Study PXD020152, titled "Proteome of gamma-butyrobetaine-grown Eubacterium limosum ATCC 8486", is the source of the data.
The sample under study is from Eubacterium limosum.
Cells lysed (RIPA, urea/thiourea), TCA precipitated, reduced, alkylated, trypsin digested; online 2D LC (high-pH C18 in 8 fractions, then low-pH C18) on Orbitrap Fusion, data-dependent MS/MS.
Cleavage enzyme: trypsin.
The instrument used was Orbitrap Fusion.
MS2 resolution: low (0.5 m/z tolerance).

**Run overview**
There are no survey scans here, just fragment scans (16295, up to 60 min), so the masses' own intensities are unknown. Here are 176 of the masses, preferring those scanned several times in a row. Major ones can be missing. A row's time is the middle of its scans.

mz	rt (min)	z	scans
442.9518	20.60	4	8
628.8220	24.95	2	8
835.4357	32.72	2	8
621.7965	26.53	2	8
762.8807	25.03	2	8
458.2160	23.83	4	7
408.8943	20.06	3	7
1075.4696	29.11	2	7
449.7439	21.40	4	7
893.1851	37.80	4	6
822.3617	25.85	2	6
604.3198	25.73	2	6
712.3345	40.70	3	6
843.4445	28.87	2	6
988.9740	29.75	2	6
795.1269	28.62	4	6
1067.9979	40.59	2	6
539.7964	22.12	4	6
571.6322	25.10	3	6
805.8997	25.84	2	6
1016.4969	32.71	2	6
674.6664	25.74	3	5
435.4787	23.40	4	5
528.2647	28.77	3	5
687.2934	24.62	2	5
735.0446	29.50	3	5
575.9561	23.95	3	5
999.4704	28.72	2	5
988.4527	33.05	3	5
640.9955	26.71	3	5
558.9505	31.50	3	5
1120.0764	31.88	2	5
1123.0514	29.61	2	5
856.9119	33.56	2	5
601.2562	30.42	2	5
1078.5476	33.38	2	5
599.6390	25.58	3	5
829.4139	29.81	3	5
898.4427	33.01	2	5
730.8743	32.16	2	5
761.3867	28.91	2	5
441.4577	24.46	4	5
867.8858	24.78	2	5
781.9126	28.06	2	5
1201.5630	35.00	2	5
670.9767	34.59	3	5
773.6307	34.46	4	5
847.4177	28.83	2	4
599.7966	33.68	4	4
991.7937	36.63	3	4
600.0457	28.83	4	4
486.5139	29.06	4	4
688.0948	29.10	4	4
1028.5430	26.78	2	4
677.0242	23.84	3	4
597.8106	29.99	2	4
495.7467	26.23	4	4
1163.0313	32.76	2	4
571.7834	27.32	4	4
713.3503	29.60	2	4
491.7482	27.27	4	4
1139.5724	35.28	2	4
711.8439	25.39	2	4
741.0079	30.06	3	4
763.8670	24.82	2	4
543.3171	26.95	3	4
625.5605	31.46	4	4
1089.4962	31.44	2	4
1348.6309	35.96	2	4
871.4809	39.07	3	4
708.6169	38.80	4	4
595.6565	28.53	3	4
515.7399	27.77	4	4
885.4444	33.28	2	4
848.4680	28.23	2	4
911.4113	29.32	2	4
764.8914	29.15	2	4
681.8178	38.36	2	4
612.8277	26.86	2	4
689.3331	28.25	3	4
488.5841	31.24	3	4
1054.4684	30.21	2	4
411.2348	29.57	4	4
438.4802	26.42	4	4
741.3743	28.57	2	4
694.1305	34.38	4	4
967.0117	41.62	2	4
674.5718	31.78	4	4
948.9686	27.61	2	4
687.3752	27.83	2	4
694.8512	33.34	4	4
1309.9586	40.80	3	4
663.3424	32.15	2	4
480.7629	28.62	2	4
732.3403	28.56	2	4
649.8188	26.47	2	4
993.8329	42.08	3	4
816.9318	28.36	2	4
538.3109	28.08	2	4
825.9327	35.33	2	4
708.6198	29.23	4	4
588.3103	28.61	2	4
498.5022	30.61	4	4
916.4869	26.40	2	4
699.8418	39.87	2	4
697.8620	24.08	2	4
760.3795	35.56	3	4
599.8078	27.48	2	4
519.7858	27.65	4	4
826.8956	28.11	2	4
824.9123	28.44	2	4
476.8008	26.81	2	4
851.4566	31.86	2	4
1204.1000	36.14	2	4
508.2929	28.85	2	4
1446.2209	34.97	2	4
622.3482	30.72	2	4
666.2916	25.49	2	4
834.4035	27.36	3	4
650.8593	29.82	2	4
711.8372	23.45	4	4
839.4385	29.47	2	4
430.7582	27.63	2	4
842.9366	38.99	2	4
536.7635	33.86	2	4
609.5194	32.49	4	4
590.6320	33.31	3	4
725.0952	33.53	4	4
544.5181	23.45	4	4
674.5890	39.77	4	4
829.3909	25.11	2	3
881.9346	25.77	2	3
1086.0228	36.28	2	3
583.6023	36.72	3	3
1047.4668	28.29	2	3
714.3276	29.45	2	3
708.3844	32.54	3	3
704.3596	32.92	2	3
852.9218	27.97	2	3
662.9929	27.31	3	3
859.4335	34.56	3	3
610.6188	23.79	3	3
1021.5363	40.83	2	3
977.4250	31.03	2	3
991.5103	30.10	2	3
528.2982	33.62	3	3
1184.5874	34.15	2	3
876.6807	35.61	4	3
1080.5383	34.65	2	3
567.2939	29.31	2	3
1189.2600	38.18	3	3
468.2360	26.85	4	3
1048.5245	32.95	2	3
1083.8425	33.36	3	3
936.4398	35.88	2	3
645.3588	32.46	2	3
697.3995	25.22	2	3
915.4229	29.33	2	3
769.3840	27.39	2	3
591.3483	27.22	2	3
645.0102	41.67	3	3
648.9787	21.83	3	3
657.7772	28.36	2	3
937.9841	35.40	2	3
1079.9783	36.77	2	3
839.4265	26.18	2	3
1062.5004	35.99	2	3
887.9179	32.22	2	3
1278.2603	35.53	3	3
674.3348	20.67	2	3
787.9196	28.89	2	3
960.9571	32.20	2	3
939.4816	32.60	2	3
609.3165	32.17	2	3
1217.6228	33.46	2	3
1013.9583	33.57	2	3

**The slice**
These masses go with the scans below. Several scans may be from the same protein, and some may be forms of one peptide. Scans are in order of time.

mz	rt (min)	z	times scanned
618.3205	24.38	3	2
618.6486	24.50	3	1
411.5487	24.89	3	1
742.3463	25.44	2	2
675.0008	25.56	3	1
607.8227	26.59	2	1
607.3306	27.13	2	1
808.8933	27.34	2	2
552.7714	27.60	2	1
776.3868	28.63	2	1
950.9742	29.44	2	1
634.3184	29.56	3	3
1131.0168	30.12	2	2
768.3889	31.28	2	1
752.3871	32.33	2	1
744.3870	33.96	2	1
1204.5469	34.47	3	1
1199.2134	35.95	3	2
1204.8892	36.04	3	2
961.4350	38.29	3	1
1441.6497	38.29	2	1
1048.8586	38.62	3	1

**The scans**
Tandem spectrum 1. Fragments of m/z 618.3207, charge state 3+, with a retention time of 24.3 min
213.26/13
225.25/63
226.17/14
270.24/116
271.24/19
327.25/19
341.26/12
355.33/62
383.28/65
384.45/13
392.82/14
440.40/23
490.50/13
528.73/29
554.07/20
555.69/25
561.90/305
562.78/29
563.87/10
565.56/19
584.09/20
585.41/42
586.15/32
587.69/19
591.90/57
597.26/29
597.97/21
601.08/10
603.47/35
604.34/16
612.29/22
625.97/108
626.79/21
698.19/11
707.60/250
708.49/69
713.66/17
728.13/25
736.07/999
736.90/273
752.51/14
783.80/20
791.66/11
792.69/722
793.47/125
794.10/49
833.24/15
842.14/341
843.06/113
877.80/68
Proposed sequence: VAVIGYGSQGHAHALNMK - very strong, 99%
Source protein: Ketol-acid reductoisomerase (NADP(+)) (ilvC, A0A0U3G7G1)
Ions assigned: 736.07: y14(2+); 792.69: y15(2+); 842.14: y16(2+); 561.90: y16(3+) or b12-H2O(2+); 707.60: y13(2+); 270.24: b3; 625.97: y12(2+); 877.80: y17(2+); 383.28: b4; 355.33: a4; 603.47: b6; 597.26: y11(2+); 440.40: b5; 604.34: b6 iso1; 384.45: b4 iso1

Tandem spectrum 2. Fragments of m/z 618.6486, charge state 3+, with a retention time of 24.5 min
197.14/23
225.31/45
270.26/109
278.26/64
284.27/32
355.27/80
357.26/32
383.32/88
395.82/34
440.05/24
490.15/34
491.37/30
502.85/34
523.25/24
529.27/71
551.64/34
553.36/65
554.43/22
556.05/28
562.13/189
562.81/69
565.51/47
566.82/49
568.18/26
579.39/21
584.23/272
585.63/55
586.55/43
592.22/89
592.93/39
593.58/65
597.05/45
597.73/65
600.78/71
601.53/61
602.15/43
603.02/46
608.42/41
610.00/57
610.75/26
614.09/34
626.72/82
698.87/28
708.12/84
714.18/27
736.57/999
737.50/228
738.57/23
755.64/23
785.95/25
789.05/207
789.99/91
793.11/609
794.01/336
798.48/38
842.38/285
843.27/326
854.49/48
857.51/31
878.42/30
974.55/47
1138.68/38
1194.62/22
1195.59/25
Relative to scan 1, this peptide measures about 0.98 Da heavier. Shared peaks include scan 1's b3, b4, y14(2+), y15(2+) and y16(2+).
Proposed sequence: VAVIGYGSQGHAHALN[Deamidated]MK - strong, 95%
Source protein: Ketol-acid reductoisomerase (NADP(+)) (ilvC, A0A0U3G7G1)
Ions assigned: 736.57: y14(2+); 793.11: y15(2+); 842.38: y16(2+); 789.05: b16(2+); 562.13: b12-H2O(2+) or y16(3+); 270.26: b3; 383.32: b4; 708.12: y13(2+); 626.72: y12(2+); 355.27: a4; 278.26: y2; 854.49: b17(2+); 857.51: b9-H2O; 1194.62: y11

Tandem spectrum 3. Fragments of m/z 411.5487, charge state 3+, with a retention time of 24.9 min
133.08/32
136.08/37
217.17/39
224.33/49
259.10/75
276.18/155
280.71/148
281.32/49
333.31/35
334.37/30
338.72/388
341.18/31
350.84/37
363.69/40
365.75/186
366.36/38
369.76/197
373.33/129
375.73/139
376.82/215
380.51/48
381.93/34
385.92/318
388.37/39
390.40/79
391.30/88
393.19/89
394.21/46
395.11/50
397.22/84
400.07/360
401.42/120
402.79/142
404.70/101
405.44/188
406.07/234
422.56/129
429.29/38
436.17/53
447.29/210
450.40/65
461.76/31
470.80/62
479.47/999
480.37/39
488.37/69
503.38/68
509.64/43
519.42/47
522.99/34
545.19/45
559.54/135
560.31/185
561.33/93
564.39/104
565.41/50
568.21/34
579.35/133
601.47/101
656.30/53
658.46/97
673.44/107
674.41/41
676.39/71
Proposed sequence: DC[Carbamidomethyl]NLGLLDGKK - very strong, 99%
Source protein: Ketol-acid reductoisomerase (NADP(+)) (ilvC, A0A0U3G7G1)
Ions assigned: 479.47: y9(2+); 447.29: y4; 365.75: y7(2+); 560.31: b5 or y5; 276.18: b2; 280.71: y5(2+) or b5(2+); 559.54: y10(2+); 422.56: y8(2+); 673.44: y6 or b6; 503.38: b4; 429.29: y4-H2O

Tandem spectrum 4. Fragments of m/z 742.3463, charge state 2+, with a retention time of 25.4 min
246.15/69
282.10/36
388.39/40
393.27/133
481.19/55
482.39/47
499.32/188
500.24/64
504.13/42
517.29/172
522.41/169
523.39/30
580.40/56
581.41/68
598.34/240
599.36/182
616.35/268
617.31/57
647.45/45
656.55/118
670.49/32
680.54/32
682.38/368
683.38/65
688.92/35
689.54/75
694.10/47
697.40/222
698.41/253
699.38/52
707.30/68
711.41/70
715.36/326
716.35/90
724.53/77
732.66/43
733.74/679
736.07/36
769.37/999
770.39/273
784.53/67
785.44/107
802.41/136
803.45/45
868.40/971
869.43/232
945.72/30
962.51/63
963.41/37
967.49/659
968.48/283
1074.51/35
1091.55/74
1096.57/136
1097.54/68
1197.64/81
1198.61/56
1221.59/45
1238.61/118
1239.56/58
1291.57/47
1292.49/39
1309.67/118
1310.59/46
Proposed sequence: ATNTEVVSC[Carbamidomethyl]EFAR - very strong, 99%
Source protein: Microcompartment protein PduB (pduB, A0A0U3E083)
Ions assigned: 769.37: y6; 868.40: y7; 733.74: p-H2O(2+); 967.49: y8; 682.38: y5; 715.36: b7; 968.48: y8 iso1; 770.39: y6 iso1; 616.35: b6; 698.41: b7-NH3; 598.34: b6-H2O; 869.43: y7 iso1; 697.40: b7-H2O; 499.32: b5-H2O; 517.29: b5; 522.41: y4; 802.41: b8; 1096.57: y9; 393.27: y3; 1309.67: b12; 656.55: y11(2+); 1238.61: b11; 785.44: b8-NH3; 716.35: b7 iso1; 1197.64: y10; 1091.55: b10; 246.15: y2; 1097.54: y9 iso1; 784.53: b8-H2O; 683.38: y5 iso1; 962.51: b9; 1239.56: b11 iso1; 617.31: b6 iso1; 1198.61: y10 iso1; 699.38: b7-NH3 iso1; 1291.57: b12-H2O; 1310.59: b12 iso1; 803.45: b8 iso1; 1221.59: b11-NH3; 1292.49: b12-H2O iso1; 963.41: b9 iso1; 1074.51: b10-NH3; 523.39: y4 iso1

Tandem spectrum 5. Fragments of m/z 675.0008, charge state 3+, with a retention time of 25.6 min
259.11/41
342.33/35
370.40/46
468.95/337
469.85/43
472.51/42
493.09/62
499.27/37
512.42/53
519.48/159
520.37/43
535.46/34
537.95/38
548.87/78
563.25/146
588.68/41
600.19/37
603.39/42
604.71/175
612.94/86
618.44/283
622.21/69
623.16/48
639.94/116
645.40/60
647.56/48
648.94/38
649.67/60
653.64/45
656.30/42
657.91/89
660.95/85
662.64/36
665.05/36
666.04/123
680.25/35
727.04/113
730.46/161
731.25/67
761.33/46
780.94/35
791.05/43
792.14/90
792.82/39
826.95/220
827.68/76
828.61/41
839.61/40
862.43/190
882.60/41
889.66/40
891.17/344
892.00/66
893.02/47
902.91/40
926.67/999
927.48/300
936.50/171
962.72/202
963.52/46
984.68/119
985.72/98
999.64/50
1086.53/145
Proposed sequence: VAAGAAEIDKC[Carbamidomethyl]PYITDEAK at M+1 - strong, 90%
Source protein: Acetyl-CoA decarbonylase/synthase complex subunit gamma (acsC, A0AAC9W2C6)
Ions assigned: 926.67: y17(2+); 891.17: y16(2+); 468.95: y8(2+); 826.95: y14(2+); 862.43: y15(2+); 936.50: y8; 730.46: b14(2+); 563.25: y5; 1086.53: b11; 727.04: y12(2+); 612.94: y10(2+); 548.87: y9(2+); 370.40: b5; 839.61: y7; 902.91: b17(2+); 780.94: b15(2+)

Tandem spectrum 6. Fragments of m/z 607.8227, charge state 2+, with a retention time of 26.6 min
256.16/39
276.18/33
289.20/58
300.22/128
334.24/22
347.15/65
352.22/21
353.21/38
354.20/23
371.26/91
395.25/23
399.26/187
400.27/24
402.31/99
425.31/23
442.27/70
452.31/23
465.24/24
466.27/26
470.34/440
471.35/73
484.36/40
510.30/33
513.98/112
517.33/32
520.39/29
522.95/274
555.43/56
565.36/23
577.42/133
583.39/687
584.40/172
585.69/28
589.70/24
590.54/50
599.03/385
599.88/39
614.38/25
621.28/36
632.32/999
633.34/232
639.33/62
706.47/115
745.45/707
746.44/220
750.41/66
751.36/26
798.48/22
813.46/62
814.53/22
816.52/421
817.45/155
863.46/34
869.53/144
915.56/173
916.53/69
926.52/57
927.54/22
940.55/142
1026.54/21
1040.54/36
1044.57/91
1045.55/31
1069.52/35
Proposed sequence: AVEVALN[Deamidated]DLNR - very strong, 98%
Source protein: Microcompartment protein PduB (pduB, A0A0U3E083)
Ions assigned: 632.32: y5; 745.45: y6; 583.39: b6; 470.34: b5; 816.52: y7; 599.03: p-H2O(2+); 522.95: y9(2+); 633.34: y5 iso1; 746.44: y6 iso1; 399.26: b4; 915.56: y8; 584.40: b6 iso1; 817.45: y7 iso1; 300.22: b3; 513.98: y9-H2O(2+); 402.31: y3; 371.26: a4; 1044.57: y9; 471.35: b5 iso1; 916.53: y8 iso1; 813.46: b8; 289.20: y2; 926.52: b9; 555.43: a6; 1040.54: b10; 517.33: y4; 1045.55: y9 iso1; 614.38: y5-H2O; 400.27: b4 iso1; 452.31: b5-H2O; 565.36: b6-H2O; 798.48: y7-H2O; 814.53: b8 iso1; 927.54: b9 iso1; 1026.54: y9-H2O

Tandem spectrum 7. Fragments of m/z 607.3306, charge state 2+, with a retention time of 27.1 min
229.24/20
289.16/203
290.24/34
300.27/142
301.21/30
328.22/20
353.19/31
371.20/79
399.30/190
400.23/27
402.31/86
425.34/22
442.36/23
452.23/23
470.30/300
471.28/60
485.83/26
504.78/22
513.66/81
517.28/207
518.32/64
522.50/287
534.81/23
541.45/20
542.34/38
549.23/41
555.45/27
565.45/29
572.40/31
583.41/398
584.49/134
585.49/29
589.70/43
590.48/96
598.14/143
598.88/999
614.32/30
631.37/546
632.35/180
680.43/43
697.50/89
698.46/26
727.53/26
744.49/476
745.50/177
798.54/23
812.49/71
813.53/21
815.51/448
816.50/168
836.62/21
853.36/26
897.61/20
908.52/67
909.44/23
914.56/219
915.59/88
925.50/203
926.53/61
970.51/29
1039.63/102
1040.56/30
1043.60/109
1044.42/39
Against scan 6, this peptide measures about 0.98 Da lighter. Shared peaks include that scan's b3, b4, b5, b6, y2, y3, y4 and y9(2+).
Proposed sequence: AVEVALNDLNR - very strong, 99%
Source protein: Microcompartment protein PduB (pduB, A0A0U3E083)
Ions assigned: 631.37: y5; 744.49: y6; 815.51: y7; 583.41: b6; 470.30: b5; 522.50: y9(2+); 914.56: y8; 517.28: y4; 289.16: y2; 925.50: b9; 399.30: b4; 632.35: y5 iso1; 745.50: y6 iso1; 816.50: y7 iso1; 598.14: p-H2O(2+); 300.27: b3; 584.49: b6 iso1; 1043.60: y9; 1039.63: b10; 697.50: b7; 915.59: y8 iso1; 402.31: y3; 371.20: a4; 812.49: b8; 908.52: b9-NH3; 518.32: y4 iso1; 926.53: b9 iso1; 471.28: b5 iso1; 680.43: b7-NH3; 1044.42: y9 iso1; 1040.56: b10 iso1; 614.32: y5-NH3; 565.45: b6-H2O; 555.45: a6; 400.23: b4 iso1; 698.46: b7 iso1; 727.53: y6-NH3; 442.36: a5; 798.54: y7-NH3; 452.23: b5-H2O; 909.44: b9-NH3 iso1; 813.53: b8 iso1

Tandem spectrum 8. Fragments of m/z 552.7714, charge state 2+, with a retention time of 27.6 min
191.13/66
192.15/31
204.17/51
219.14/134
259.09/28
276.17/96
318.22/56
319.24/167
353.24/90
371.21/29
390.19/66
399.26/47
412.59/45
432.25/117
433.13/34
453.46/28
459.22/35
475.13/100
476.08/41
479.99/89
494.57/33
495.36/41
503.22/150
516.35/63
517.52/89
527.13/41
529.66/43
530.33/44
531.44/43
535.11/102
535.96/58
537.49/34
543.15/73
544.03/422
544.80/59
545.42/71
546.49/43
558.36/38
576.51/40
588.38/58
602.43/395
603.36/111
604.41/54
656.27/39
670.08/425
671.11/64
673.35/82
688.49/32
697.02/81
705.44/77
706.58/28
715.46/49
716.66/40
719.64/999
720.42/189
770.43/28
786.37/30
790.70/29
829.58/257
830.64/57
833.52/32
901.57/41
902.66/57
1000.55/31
Against scan 3, the neutral mass is about 128.10 Da lighter. Recurring here: that scan's b2 and b4. Shifted by that mass, divided by the ion's charge: that scan's y4 to 319.24 (y3 here), y10(2+) to 495.36 (y9(2+) here).
Proposed sequence: DC[Carbamidomethyl]NLGLLDGK - very strong, 99%
Source protein: Ketol-acid reductoisomerase (NADP(+)) (ilvC, A0A0U3G7G1)
Ions assigned: 544.03: p-H2O(2+); 602.43: y6; 829.58: y8; 319.24: y3; 503.22: b4; 432.25: y4; 603.36: y6 iso1; 475.13: a4; 276.17: b2; 673.35: b6; 545.42: y5; 390.19: b3; 830.64: y8 iso1; 204.17: y2; 715.46: y7; 495.36: y9(2+); 901.57: b8; 656.27: b6-NH3; 433.13: y4 iso1; 786.37: b7

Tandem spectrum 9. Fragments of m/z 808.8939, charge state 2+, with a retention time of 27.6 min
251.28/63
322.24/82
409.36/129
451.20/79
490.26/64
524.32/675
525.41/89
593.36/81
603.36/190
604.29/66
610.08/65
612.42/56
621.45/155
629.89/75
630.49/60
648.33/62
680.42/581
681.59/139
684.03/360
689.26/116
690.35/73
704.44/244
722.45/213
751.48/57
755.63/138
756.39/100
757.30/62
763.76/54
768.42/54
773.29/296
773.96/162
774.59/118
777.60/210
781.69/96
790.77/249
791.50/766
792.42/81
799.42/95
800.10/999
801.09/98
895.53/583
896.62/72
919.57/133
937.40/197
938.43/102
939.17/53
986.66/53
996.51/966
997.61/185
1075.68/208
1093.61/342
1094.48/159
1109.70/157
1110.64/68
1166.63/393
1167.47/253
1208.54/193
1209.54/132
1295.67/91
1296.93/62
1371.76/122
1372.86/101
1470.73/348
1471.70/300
Proposed sequence: SYAEGLTSQGVDYVK - very strong, 99%
Source protein: Cell division protein FtsX (ftsX, A0ABT5UR50)
Ions assigned: 800.10: p-H2O(2+); 996.51: y9; 791.50: b8-H2O or y7-NH3; 524.32: y4; 895.53: y8; 680.42: y6; 1166.63: y11; 684.03: y13(2+); 1470.73: b14; 1093.61: b11; 1471.70: b14 iso1; 1167.47: y11 iso1; 704.44: b7-H2O; 722.45: b7; 937.40: b9; 1208.54: b12; 603.36: b6-H2O; 997.61: y9 iso1; 1094.48: b11 iso1; 1109.70: y10; 621.45: b6; 681.59: y6 iso1; 1209.54: b12 iso1; 409.36: y3; 1371.76: b13; 938.43: b9 iso1; 1372.86: b13 iso1; 1295.67: y12; 525.41: y4 iso1; 322.24: b3; 593.36: a6; 451.20: b4; 896.62: y8 iso1; 1110.64: y10 iso1; 490.26: b5-H2O; 251.28: b2; 648.33: y12(2+)

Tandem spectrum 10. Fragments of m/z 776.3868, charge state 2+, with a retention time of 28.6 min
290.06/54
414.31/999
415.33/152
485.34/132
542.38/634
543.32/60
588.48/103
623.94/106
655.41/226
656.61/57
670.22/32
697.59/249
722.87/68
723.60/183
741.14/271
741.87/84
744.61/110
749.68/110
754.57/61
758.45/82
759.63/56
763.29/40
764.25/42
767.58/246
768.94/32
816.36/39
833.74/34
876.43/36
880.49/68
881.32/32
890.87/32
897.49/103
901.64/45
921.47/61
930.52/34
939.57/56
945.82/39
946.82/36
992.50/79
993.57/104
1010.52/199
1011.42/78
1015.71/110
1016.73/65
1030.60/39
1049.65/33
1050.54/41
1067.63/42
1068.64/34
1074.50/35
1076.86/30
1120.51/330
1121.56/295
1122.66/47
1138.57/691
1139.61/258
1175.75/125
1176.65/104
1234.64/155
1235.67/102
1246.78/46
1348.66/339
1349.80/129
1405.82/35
Proposed sequence: ASFAC[Carbamidomethyl]NM[Oxidation]VLGAPIGK - very strong, 99%
Source protein: Microcompartment protein PduB (pduB, A0A0U3E083)
Ions assigned: 414.31: y4; 1138.57: b11; 542.38: y6; 1348.66: b13; 1120.51: b11-H2O; 741.14: y14(2+); 1139.61: b11 iso1; 697.59: y13(2+); 767.58: p-H2O(2+); 655.41: y7; 1010.52: b9; 415.33: y4 iso1; 485.34: y5; 1349.80: b13 iso1; 1175.75: y11; 1015.71: y10; 623.94: y12(2+); 993.57: b9-NH3; 1176.65: y11 iso1; 897.49: b8; 588.48: y11(2+); 992.50: b9-H2O; 1011.42: b9 iso1; 880.49: b8-NH3; 1016.73: y10 iso1; 754.57: y8; 543.32: y6 iso1; 1246.78: y12; 901.64: y9; 1067.63: b10; 1050.54: b10-NH3; 1405.82: b14; 1068.64: b10 iso1; 1049.65: b10-H2O; 881.32: b8-NH3 iso1

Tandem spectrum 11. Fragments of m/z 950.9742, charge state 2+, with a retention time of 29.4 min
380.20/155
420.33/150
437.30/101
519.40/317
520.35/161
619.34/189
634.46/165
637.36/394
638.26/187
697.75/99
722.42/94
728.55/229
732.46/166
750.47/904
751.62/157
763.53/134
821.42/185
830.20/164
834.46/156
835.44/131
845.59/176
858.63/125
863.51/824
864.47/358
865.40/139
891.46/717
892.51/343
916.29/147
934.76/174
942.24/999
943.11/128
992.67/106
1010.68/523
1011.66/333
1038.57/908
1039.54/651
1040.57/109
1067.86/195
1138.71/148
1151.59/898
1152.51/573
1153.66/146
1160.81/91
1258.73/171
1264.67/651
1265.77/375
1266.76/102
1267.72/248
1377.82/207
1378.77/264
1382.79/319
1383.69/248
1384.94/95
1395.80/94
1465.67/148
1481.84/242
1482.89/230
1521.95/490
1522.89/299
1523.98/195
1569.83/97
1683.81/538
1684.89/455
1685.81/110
Proposed sequence: GGAGHGSLIIFGAEDVSDAK - very strong, 99%
Source protein: Microcompartment protein PduB (pduB, A0A0U3E083)
Ions assigned: 942.24: p-H2O(2+); 1038.57: y10; 750.47: b9; 1151.59: y11; 863.51: b10; 891.46: y9; 1039.54: y10 iso1; 1264.67: y12; 1152.51: y11 iso1; 1683.81: b18; 1010.68: b11; 1521.95: y15; 1684.89: b18 iso1; 637.36: b8; 1265.77: y12 iso1; 864.47: b10 iso1; 892.51: y9 iso1; 1011.66: b11 iso1; 1382.79: b15; 519.40: y5; 1522.89: y15 iso1; 1383.69: b15 iso1; 1267.72: b14; 1481.84: b16; 1482.89: b16 iso1; 1377.82: y13; 619.34: b8-H2O; 638.26: b8 iso1; 845.59: b10-H2O; 732.46: b9-H2O; 634.46: y6; 830.20: y16(2+); 751.62: b9 iso1; 834.46: y8; 380.20: b5; 420.33: y4; 1138.71: b13; 763.53: y7; 858.63: y17(2+); 992.67: b11-H2O; 437.30: b6; 722.42: a9

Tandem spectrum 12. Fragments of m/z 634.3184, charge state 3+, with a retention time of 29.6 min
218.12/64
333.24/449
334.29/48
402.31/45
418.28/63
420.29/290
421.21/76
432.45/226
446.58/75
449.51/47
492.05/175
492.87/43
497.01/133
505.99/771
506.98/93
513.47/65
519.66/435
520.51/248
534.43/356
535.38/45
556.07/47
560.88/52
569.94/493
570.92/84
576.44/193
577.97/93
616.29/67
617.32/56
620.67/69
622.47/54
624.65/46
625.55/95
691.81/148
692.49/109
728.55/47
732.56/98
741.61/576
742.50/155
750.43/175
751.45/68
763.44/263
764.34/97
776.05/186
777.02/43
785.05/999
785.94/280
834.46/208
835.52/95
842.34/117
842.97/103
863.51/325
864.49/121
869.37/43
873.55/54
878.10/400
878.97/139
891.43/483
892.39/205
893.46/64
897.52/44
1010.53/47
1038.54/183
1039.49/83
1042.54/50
Same neutral mass as scan 11, at another charge and at about the same time. The peaks in common include that scan's b9, b10, b11, y4, y7, y8, y9 and y10.
Proposed sequence: GGAGHGSLIIFGAEDVSDAK - very strong, 99%
Source protein: Microcompartment protein PduB (pduB, A0A0U3E083)
Ions assigned: 785.05: b17(2+); 505.99: b11(2+); 741.61: b16(2+); 569.94: b13(2+); 891.43: y9; 333.24: y3; 519.66: y10(2+); 878.10: b19(2+); 534.43: b12(2+); 863.51: b10; 420.29: y4; 763.44: y7; 432.45: b10(2+); 834.46: y8; 892.39: y9 iso1; 576.44: y11(2+); 776.05: b17-H2O(2+); 1038.54: y10; 750.43: b9; 691.81: b15(2+); 497.01: b11-H2O(2+); 864.49: b10 iso1; 842.34: b18(2+); 764.34: y7 iso1; 835.52: y8 iso1; 625.55: b14-H2O(2+); 1039.49: y10 iso1; 421.21: y4 iso1; 751.45: b9 iso1; 616.29: y6-H2O; 218.12: y2; 873.55: y9-H2O; 560.88: b13-H2O(2+); 1010.53: b11; 402.31: y4-H2O

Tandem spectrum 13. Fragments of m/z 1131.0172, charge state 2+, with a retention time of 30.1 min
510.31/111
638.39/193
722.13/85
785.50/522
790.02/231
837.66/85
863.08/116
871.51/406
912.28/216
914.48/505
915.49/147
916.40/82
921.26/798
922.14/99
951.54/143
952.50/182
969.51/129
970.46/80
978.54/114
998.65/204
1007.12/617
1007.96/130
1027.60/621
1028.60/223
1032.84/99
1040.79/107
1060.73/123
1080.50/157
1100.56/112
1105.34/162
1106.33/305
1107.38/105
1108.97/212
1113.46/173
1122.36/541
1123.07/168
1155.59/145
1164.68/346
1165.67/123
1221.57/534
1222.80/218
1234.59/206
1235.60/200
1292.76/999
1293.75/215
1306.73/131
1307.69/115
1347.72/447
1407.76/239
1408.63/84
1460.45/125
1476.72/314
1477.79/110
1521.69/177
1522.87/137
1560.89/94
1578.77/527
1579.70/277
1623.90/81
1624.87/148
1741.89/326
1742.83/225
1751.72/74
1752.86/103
Proposed sequence: TFGDVYGNDAGHLEFQYTAR - very strong, 99%
Source protein: Microcompartment protein PduB (pduB, A0A0U3E083)
Ions assigned: 1292.76: y11; 921.26: y16(2+); 1027.60: y8; 1007.12: y18(2+); 1122.36: p-H2O(2+); 1221.57: y10; 1578.77: y14; 785.50: y6; 914.48: y7; 1347.72: b13; 871.51: y15(2+); 1164.68: y9; 1741.89: y15; 1476.72: b14; 1579.70: y14 iso1; 1407.76: y12; 790.02: y14(2+); 1742.83: y15 iso1; 1028.60: y8 iso1; 1293.75: y11 iso1; 1234.59: b12; 1235.60: b12 iso1; 638.39: y5; 952.50: b9-NH3; 1521.69: y13; 1080.50: b11-NH3 or y19(2+); 915.49: y7 iso1; 951.54: b9-H2O; 1522.87: y13 iso1; 969.51: b9; 1165.67: y9 iso1; 978.54: y17(2+); 510.31: y4; 1477.79: b14 iso1; 1408.63: y12 iso1; 1623.90: b15; 970.46: b9 iso1; 1751.72: b16

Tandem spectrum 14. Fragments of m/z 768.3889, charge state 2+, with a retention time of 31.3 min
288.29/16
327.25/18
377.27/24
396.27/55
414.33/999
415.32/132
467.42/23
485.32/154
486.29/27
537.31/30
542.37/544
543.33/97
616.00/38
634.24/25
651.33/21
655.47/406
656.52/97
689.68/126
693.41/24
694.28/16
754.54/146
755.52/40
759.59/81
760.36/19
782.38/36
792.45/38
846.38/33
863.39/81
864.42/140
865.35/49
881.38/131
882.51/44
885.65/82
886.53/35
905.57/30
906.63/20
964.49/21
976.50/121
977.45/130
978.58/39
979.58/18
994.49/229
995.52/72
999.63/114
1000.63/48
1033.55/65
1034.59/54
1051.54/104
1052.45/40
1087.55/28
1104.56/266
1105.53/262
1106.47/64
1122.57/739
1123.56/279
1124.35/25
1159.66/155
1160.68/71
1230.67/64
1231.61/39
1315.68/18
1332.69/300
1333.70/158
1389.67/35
Relative to scan 10, this peptide measures about 16.00 Da lighter. Shared peaks include that scan's y4, y5, y6, y7 and y8. Shifted by that mass: that scan's b8 to 881.38, b9 to 994.49, b10 to 1051.54, b11 to 1122.57, b13 to 1332.69.
Proposed sequence: ASFAC[Carbamidomethyl]NMVLGAPIGK - very strong, 99%
Source protein: Microcompartment protein PduB (pduB, A0A0U3E083)
Ions assigned: 414.33: y4; 1122.57: b11; 542.37: y6; 655.47: y7; 1332.69: b13; 1123.56: b11 iso1; 1104.56: b11-H2O; 994.49: b9; 1333.70: b13 iso1; 1159.66: y11; 485.32: y5; 754.54: y8; 864.42: b8-NH3; 415.32: y4 iso1; 881.38: b8; 977.45: b9-NH3; 689.68: y13(2+); 976.50: b9-H2O; 999.63: y10; 1051.54: b10; 656.52: y7 iso1; 543.33: y6 iso1; 885.65: y9; 863.39: b8-H2O; 759.59: p-H2O(2+); 995.52: b9 iso1; 1160.68: y11 iso1; 1033.55: b10-H2O; 1230.67: y12; 396.27: y4-H2O; 865.35: b8-NH3 iso1; 1000.63: y10 iso1; 882.51: b8 iso1; 1052.45: b10 iso1; 755.52: y8 iso1; 1231.61: y12 iso1; 978.58: b9-NH3 iso1; 616.00: y12(2+); 782.38: b7; 1389.67: b14; 886.53: y9 iso1; 537.31: b5; 486.29: y5 iso1; 634.24: b6-NH3; 377.27: b4; 467.42: y5-H2O; 651.33: b6; 1315.68: b13-NH3

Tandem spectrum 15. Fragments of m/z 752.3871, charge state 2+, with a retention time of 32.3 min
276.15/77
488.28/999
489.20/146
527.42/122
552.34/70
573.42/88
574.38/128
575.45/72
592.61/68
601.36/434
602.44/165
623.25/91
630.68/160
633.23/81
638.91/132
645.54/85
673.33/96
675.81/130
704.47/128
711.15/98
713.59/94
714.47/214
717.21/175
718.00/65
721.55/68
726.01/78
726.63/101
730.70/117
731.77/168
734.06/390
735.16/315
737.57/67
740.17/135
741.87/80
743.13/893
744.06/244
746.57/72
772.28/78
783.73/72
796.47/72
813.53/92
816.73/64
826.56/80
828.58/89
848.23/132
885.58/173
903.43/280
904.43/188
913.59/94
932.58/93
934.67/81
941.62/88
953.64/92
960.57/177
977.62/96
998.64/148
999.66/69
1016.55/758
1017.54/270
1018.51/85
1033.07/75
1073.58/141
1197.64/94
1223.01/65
Proposed sequence: ESDVIM[Oxidation]VLLPDEK - very strong, 99%
Source protein: Ketol-acid reductoisomerase (NADP(+)) (ilvC, A0A0U3G7G1)
Ions assigned: 488.28: y4; 743.13: p-H2O(2+); 1016.55: b9; 601.36: y5; 903.43: b8; 1017.54: b9 iso1; 714.47: y6; 904.43: b8 iso1; 960.57: y8; 602.44: y5 iso1; 998.64: b9-H2O; 489.20: y4 iso1; 1073.58: y9; 673.33: b6-H2O; 813.53: y7; 772.28: b7-H2O; 276.15: y2; 796.47: y7-NH3; 999.66: b9-H2O iso1

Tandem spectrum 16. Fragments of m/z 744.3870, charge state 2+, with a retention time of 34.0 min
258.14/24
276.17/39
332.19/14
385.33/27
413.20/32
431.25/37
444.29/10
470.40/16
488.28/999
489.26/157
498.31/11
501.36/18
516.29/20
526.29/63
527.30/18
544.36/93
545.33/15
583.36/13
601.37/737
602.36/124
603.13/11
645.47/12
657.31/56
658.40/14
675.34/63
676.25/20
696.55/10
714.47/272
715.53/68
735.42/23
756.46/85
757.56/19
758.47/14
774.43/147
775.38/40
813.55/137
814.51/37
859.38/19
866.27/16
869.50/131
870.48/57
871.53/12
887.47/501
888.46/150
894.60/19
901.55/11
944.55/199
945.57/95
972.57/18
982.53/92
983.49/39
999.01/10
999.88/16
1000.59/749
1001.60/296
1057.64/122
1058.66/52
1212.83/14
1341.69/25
Compared with scan 15, this peptide measures about 16.00 Da lighter. The peaks in common include that scan's y2, y4, y5, y6 and y7. Moved by the same mass: that scan's b8 to 887.47, b9 to 1000.59, y8 to 944.55, y9 to 1057.64.
Proposed sequence: ESDVIMVLLPDEK - very strong, 99%
Source protein: Ketol-acid reductoisomerase (NADP(+)) (ilvC, A0A0U3G7G1)
Ions assigned: 488.28: y4; 1000.59: b9; 601.37: y5; 887.47: b8; 1001.60: b9 iso1; 714.47: y6; 944.55: y8; 489.26: y4 iso1; 888.46: b8 iso1; 774.43: b7; 813.55: y7; 869.50: b8-H2O; 602.36: y5 iso1; 1057.64: y9; 945.57: y8 iso1; 544.36: b5; 982.53: b9-H2O; 756.46: b7-H2O; 715.53: y6 iso1; 675.34: b6; 526.29: b5-H2O; 657.31: b6-H2O; 1058.66: y9 iso1; 775.38: b7 iso1; 983.49: b9-H2O iso1; 276.17: y2; 814.51: y7 iso1; 431.25: b4; 413.20: b4-H2O; 1341.69: b12; 258.14: y2-H2O; 735.42: p-H2O(2+); 676.25: b6 iso1; 516.29: a5; 757.56: b7-H2O iso1; 527.30: b5-H2O iso1; 545.33: b5 iso1; 658.40: b6-H2O iso1; 332.19: b3

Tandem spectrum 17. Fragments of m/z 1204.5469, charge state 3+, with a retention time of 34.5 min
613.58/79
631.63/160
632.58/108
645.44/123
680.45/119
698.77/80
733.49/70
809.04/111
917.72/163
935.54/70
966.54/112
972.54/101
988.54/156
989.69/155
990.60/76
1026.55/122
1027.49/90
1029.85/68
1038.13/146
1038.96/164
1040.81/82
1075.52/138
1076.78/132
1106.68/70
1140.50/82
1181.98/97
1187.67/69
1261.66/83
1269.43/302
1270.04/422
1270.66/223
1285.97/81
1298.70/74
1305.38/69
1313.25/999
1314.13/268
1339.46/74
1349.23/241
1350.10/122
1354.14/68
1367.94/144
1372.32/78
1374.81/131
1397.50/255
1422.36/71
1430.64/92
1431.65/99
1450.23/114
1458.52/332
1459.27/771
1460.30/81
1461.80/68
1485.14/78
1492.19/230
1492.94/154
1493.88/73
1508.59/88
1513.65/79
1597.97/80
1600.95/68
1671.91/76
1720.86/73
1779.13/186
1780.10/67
Proposed sequence: AANVELVGYASPDN[Deamidated]GGTQYSNESM[Oxidation]IFFSGDAGAVR - weak, 50%
Source protein: Microcompartment protein PduB (pduB, A0A0U3E083), if the peptide is right
Ions assigned: 1458.52: y28(2+); 1269.43: y24(2+); 917.72: b9; 988.54: b10; 1075.52: b11; 645.44: y7; 1026.55: y10; 680.45: b7-NH3; 809.04: y15(2+); 1431.65: b27-H2O(2+) or a15; 1027.49: y10 iso1

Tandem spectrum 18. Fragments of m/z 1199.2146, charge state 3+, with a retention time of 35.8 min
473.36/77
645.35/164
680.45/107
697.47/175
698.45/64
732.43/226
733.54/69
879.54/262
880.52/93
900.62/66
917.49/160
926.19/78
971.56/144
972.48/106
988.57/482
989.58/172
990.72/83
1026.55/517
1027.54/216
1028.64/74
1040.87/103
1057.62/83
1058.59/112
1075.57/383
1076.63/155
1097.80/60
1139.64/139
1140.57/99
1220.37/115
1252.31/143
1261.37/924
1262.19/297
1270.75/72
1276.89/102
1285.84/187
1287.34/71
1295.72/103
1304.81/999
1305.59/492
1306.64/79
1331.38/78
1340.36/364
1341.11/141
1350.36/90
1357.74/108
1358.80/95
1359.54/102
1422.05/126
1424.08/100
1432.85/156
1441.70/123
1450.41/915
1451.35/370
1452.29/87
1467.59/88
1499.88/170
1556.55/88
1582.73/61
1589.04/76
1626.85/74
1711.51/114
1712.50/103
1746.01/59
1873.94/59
Proposed sequence: AANVELVGYASPDN[Deamidated]GGTQYSNESMIFFSGDAGAVR - weak, 55%; or AANVELVGYASPDNGGTQYSN[Deamidated]ESMIFFSGDAGAVR - very weak, 20%; or AANVELVGYASPDNGGTQ[Deamidated]YSNESMIFFSGDAGAVR - very weak, 10%
Same sequence; the site is what is uncertain.
Source protein: Microcompartment protein PduB (pduB, A0A0U3E083)
Ions assigned (top candidate): 1304.81: y25(2+); 1261.37: y24(2+); 1450.41: y28(2+); 1026.55: y10; 988.57: b10; 1075.57: b11; 1340.36: y26(2+); 879.54: y9; 732.43: y8; 1027.54: y10 iso1; 1285.84: b25(2+); 697.47: b7; 989.58: b10 iso1; 1499.88: y29(2+); 645.35: y7; 917.49: b9; 1432.85: b27(2+); 1076.63: b11 iso1; 971.56: b10-NH3; 1252.31: y24-H2O(2+); 1139.64: y11; 1422.05: y27(2+); 1220.37: b24-H2O(2+); 1711.51: b34(2+); 1058.59: b11-NH3; 1357.74: y13; 680.45: b7-NH3; 972.48: b10-NH3 iso1; 1295.72: y25-H2O(2+); 1040.87: y19(2+); 1359.54: b26(2+); 1276.89: b25-H2O(2+); 1140.57: y11 iso1; 1358.80: y13 iso1; 880.52: y9 iso1; 1350.36: b26-H2O(2+); 1556.55: y30(2+); 1057.62: b11-H2O; 926.19: y17(2+); 473.36: y5; 1270.75: y12; 733.54: y8 iso1; 900.62: b9-NH3; 698.45: b7 iso1; 1582.73: y15-H2O; 1097.80: y21(2+); 1746.01: b18

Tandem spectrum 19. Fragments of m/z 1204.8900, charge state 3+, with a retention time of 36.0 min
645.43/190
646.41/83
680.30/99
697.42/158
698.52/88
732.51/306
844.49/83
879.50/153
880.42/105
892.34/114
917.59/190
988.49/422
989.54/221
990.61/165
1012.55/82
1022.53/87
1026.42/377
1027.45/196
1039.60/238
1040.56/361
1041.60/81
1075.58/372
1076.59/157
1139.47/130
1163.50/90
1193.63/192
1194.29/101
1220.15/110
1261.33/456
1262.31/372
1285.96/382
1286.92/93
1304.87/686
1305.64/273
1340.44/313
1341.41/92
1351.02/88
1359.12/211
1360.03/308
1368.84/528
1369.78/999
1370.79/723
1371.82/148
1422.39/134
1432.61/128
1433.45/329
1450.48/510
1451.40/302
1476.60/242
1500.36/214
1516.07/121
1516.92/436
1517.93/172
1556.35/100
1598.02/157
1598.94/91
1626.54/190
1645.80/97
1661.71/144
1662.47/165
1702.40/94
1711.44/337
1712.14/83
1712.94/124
Proposed sequence: AANVELVGYASPDNGGTQYSNESM[Oxidation]IFFSGDAGAVR at M+2 - strong, 85%
Source protein: Microcompartment protein PduB (pduB, A0A0U3E083)
Ions assigned: 988.49: b10; 1026.42: y10; 1075.58: b11; 732.51: y8; 1039.60: y19-H2O(2+); 989.54: b10 iso1; 1027.45: y10 iso1; 645.43: y7; 917.59: b9; 697.42: b7; 1076.59: b11 iso1; 879.50: y9; 1139.47: y11; 1220.15: y23(2+); 880.42: y9 iso1; 680.30: b7-NH3; 1163.50: b23(2+); 698.52: b7 iso1; 646.41: y7 iso1

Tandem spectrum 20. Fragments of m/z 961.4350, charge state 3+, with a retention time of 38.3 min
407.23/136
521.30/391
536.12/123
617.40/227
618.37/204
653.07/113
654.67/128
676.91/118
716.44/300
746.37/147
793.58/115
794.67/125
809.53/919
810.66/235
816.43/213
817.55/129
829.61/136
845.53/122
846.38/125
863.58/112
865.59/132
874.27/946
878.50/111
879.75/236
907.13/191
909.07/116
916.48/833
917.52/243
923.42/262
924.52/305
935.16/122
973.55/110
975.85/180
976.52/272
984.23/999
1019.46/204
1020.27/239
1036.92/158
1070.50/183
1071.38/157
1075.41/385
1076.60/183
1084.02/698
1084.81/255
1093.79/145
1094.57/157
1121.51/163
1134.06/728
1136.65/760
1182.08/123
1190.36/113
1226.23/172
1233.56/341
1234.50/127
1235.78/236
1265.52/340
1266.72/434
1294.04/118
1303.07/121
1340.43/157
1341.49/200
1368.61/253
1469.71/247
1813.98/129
Proposed sequence: AGFEVLVEAGYEPESAYFEC[Carbamidomethyl]INEMK - very strong, 99%
Source protein: Ketol-acid reductoisomerase (NADP(+)) (ilvC, A0A0U3G7G1)
Ions assigned: 984.23: y16(2+); 874.27: y14(2+); 809.53: y13(2+); 916.48: b9; 1136.65: b11; 1084.02: y18(2+); 521.30: y4; 1233.56: y9; 1265.52: b12; 716.44: b7; 923.42: y7; 1368.61: b24(2+) or y23-H2O(2+); 917.52: b9 iso1; 617.40: b6; 816.43: b16-H2O(2+); 1019.46: y17(2+); 907.13: b17(2+); 1070.50: y8; 1071.38: y8 iso1; 746.37: b14(2+); 407.23: y3; 1234.50: y9 iso1; 845.53: b8; 1303.07: b23(2+); 653.07: y10(2+); 1190.36: y20(2+); 973.55: b10

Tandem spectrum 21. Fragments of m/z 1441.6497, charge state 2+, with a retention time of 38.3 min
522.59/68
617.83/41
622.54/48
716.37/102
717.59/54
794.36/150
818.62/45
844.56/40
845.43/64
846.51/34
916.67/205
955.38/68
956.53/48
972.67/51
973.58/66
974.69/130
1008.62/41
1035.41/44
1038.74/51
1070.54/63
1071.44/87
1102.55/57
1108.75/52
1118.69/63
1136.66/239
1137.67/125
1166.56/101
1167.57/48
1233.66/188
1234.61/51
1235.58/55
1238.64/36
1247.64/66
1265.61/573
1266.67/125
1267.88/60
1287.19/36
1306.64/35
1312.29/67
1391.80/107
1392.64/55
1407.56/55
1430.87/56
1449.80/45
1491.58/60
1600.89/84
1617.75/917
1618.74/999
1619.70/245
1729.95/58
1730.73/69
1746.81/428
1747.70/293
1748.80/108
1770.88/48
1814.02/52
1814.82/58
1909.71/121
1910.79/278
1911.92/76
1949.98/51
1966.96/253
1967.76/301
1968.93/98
Same neutral mass as scan 20, in a different charge state and at about the same time. The peaks in common include scan 20's b7, b8, b9, b10, b11, b12, y8 and y9.
Proposed sequence: AGFEVLVEAGYEPESAYFEC[Carbamidomethyl]INEMK - strong, 90%
Source protein: Ketol-acid reductoisomerase (NADP(+)) (ilvC, A0A0U3G7G1)
Ions assigned: 1618.74: y13 iso1; 1617.75: y13; 1265.61: b12; 1746.81: y14; 1747.70: y14 iso1; 1966.96: y16; 1136.66: b11; 916.67: b9; 1233.66: y9; 794.36: y6; 1266.67: b12 iso1; 1137.67: b11 iso1; 1909.71: y15; 1391.80: y11; 716.37: b7; 1600.89: y13-NH3; 973.58: b10; 1247.64: b12-H2O; 845.43: b8; 1070.54: y8; 1118.69: b11-H2O; 1491.58: b14; 1392.64: y11 iso1; 1108.75: a11; 1949.98: y16-NH3; 1234.61: y9 iso1; 846.51: b8 iso1

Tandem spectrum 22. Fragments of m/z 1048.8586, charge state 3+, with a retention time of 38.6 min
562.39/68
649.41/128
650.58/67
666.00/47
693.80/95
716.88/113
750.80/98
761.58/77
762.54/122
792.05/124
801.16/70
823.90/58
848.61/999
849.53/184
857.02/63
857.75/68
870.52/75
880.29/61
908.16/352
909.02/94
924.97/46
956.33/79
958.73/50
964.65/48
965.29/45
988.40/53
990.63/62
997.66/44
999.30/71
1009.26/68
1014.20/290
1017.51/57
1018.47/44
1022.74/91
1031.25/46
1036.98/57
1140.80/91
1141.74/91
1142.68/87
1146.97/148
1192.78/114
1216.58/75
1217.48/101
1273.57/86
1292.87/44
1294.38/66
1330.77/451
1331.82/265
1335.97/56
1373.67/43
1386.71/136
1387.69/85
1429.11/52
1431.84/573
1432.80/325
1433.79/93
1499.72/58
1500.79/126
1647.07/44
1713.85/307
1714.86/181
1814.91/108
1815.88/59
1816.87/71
Proposed sequence: LGLDDENC[Carbamidomethyl]DAIGILTITPSEAAIISADAGTK - strong, 90%
Source protein: Propanediol utilization protein (B2M23_12230, A0A0U2VPX0)
Ions assigned: 848.61: b16-H2O(2+); 1431.84: y15; 1330.77: y14; 908.16: b17(2+); 1432.80: y15 iso1; 1713.85: b16; 1331.82: y14 iso1; 1714.86: b16 iso1; 1386.71: b13; 649.41: y7; 792.05: b15-H2O(2+); 762.54: y8; 1814.91: b17; 1273.57: b12; 1387.69: b13 iso1; 1216.58: b11; 801.16: b15(2+); 562.39: y6; 650.58: y7 iso1; 880.29: y18(2+); 1815.88: b17 iso1; 1017.51: y11; 666.00: y14(2+); 965.29: y20(2+); 1018.47: y11 iso1; 1373.67: y27(2+)

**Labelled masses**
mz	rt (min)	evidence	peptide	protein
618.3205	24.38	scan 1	VAVIGYGSQGHAHALNMK	ilvC
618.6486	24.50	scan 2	VAVIGYGSQGHAHALN[Deamidated]MK	ilvC
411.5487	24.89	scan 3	DC[Carbamidomethyl]NLGLLDGKK	ilvC
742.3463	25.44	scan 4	ATNTEVVSC[Carbamidomethyl]EFAR	pduB
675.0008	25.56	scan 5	VAAGAAEIDKC[Carbamidomethyl]PYITDEAK at M+1	acsC
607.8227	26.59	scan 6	AVEVALN[Deamidated]DLNR	pduB
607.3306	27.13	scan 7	AVEVALNDLNR	pduB
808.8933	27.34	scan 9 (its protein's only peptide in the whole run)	SYAEGLTSQGVDYVK	ftsX (rests on one peptide)
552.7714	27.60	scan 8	DC[Carbamidomethyl]NLGLLDGK	ilvC
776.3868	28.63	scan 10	ASFAC[Carbamidomethyl]NM[Oxidation]VLGAPIGK	pduB
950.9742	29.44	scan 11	GGAGHGSLIIFGAEDVSDAK	pduB
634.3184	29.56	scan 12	GGAGHGSLIIFGAEDVSDAK	pduB
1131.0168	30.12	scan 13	TFGDVYGNDAGHLEFQYTAR	pduB
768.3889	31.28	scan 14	ASFAC[Carbamidomethyl]NMVLGAPIGK	pduB
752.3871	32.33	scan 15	ESDVIM[Oxidation]VLLPDEK	ilvC
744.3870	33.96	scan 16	ESDVIMVLLPDEK	ilvC
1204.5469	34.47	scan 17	AANVELVGYASPDN[Deamidated]GGTQYSNESM[Oxidation]IFFSGDAGAVR (only a guess)	pduB, if the peptide is right
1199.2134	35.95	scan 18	AANVELVGYASPDN[Deamidated]GGTQYSNESMIFFSGDAGAVR (site uncertain)	pduB
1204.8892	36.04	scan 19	AANVELVGYASPDNGGTQYSNESM[Oxidation]IFFSGDAGAVR at M+2	pduB
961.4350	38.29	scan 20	AGFEVLVEAGYEPESAYFEC[Carbamidomethyl]INEMK	ilvC
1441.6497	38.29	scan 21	AGFEVLVEAGYEPESAYFEC[Carbamidomethyl]INEMK	ilvC
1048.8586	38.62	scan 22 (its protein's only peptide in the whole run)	LGLDDENC[Carbamidomethyl]DAIGILTITPSEAAIISADAGTK	Propanediol utilization protein (A0A0U2VPX0) (rests on one peptide)

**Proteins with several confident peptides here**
- Scans 1, 2, 3, 8, 15, 16, 20 and 21: 5 peptides of Ketol-acid reductoisomerase (NADP(+)) (ilvC, A0A0U3G7G1). These scans cover residues 9-37, 73-85 and 209-233 of its 329 residues.
- Scans 4, 6, 7, 10, 11, 12, 13, 14, 18 and 19: 6 peptides of Microcompartment protein PduB (pduB, A0A0U3E083). These scans cover residues 93-105, 109-128, 130-175 and 198-232 of its 261 residues. Scan 17 may belong here too.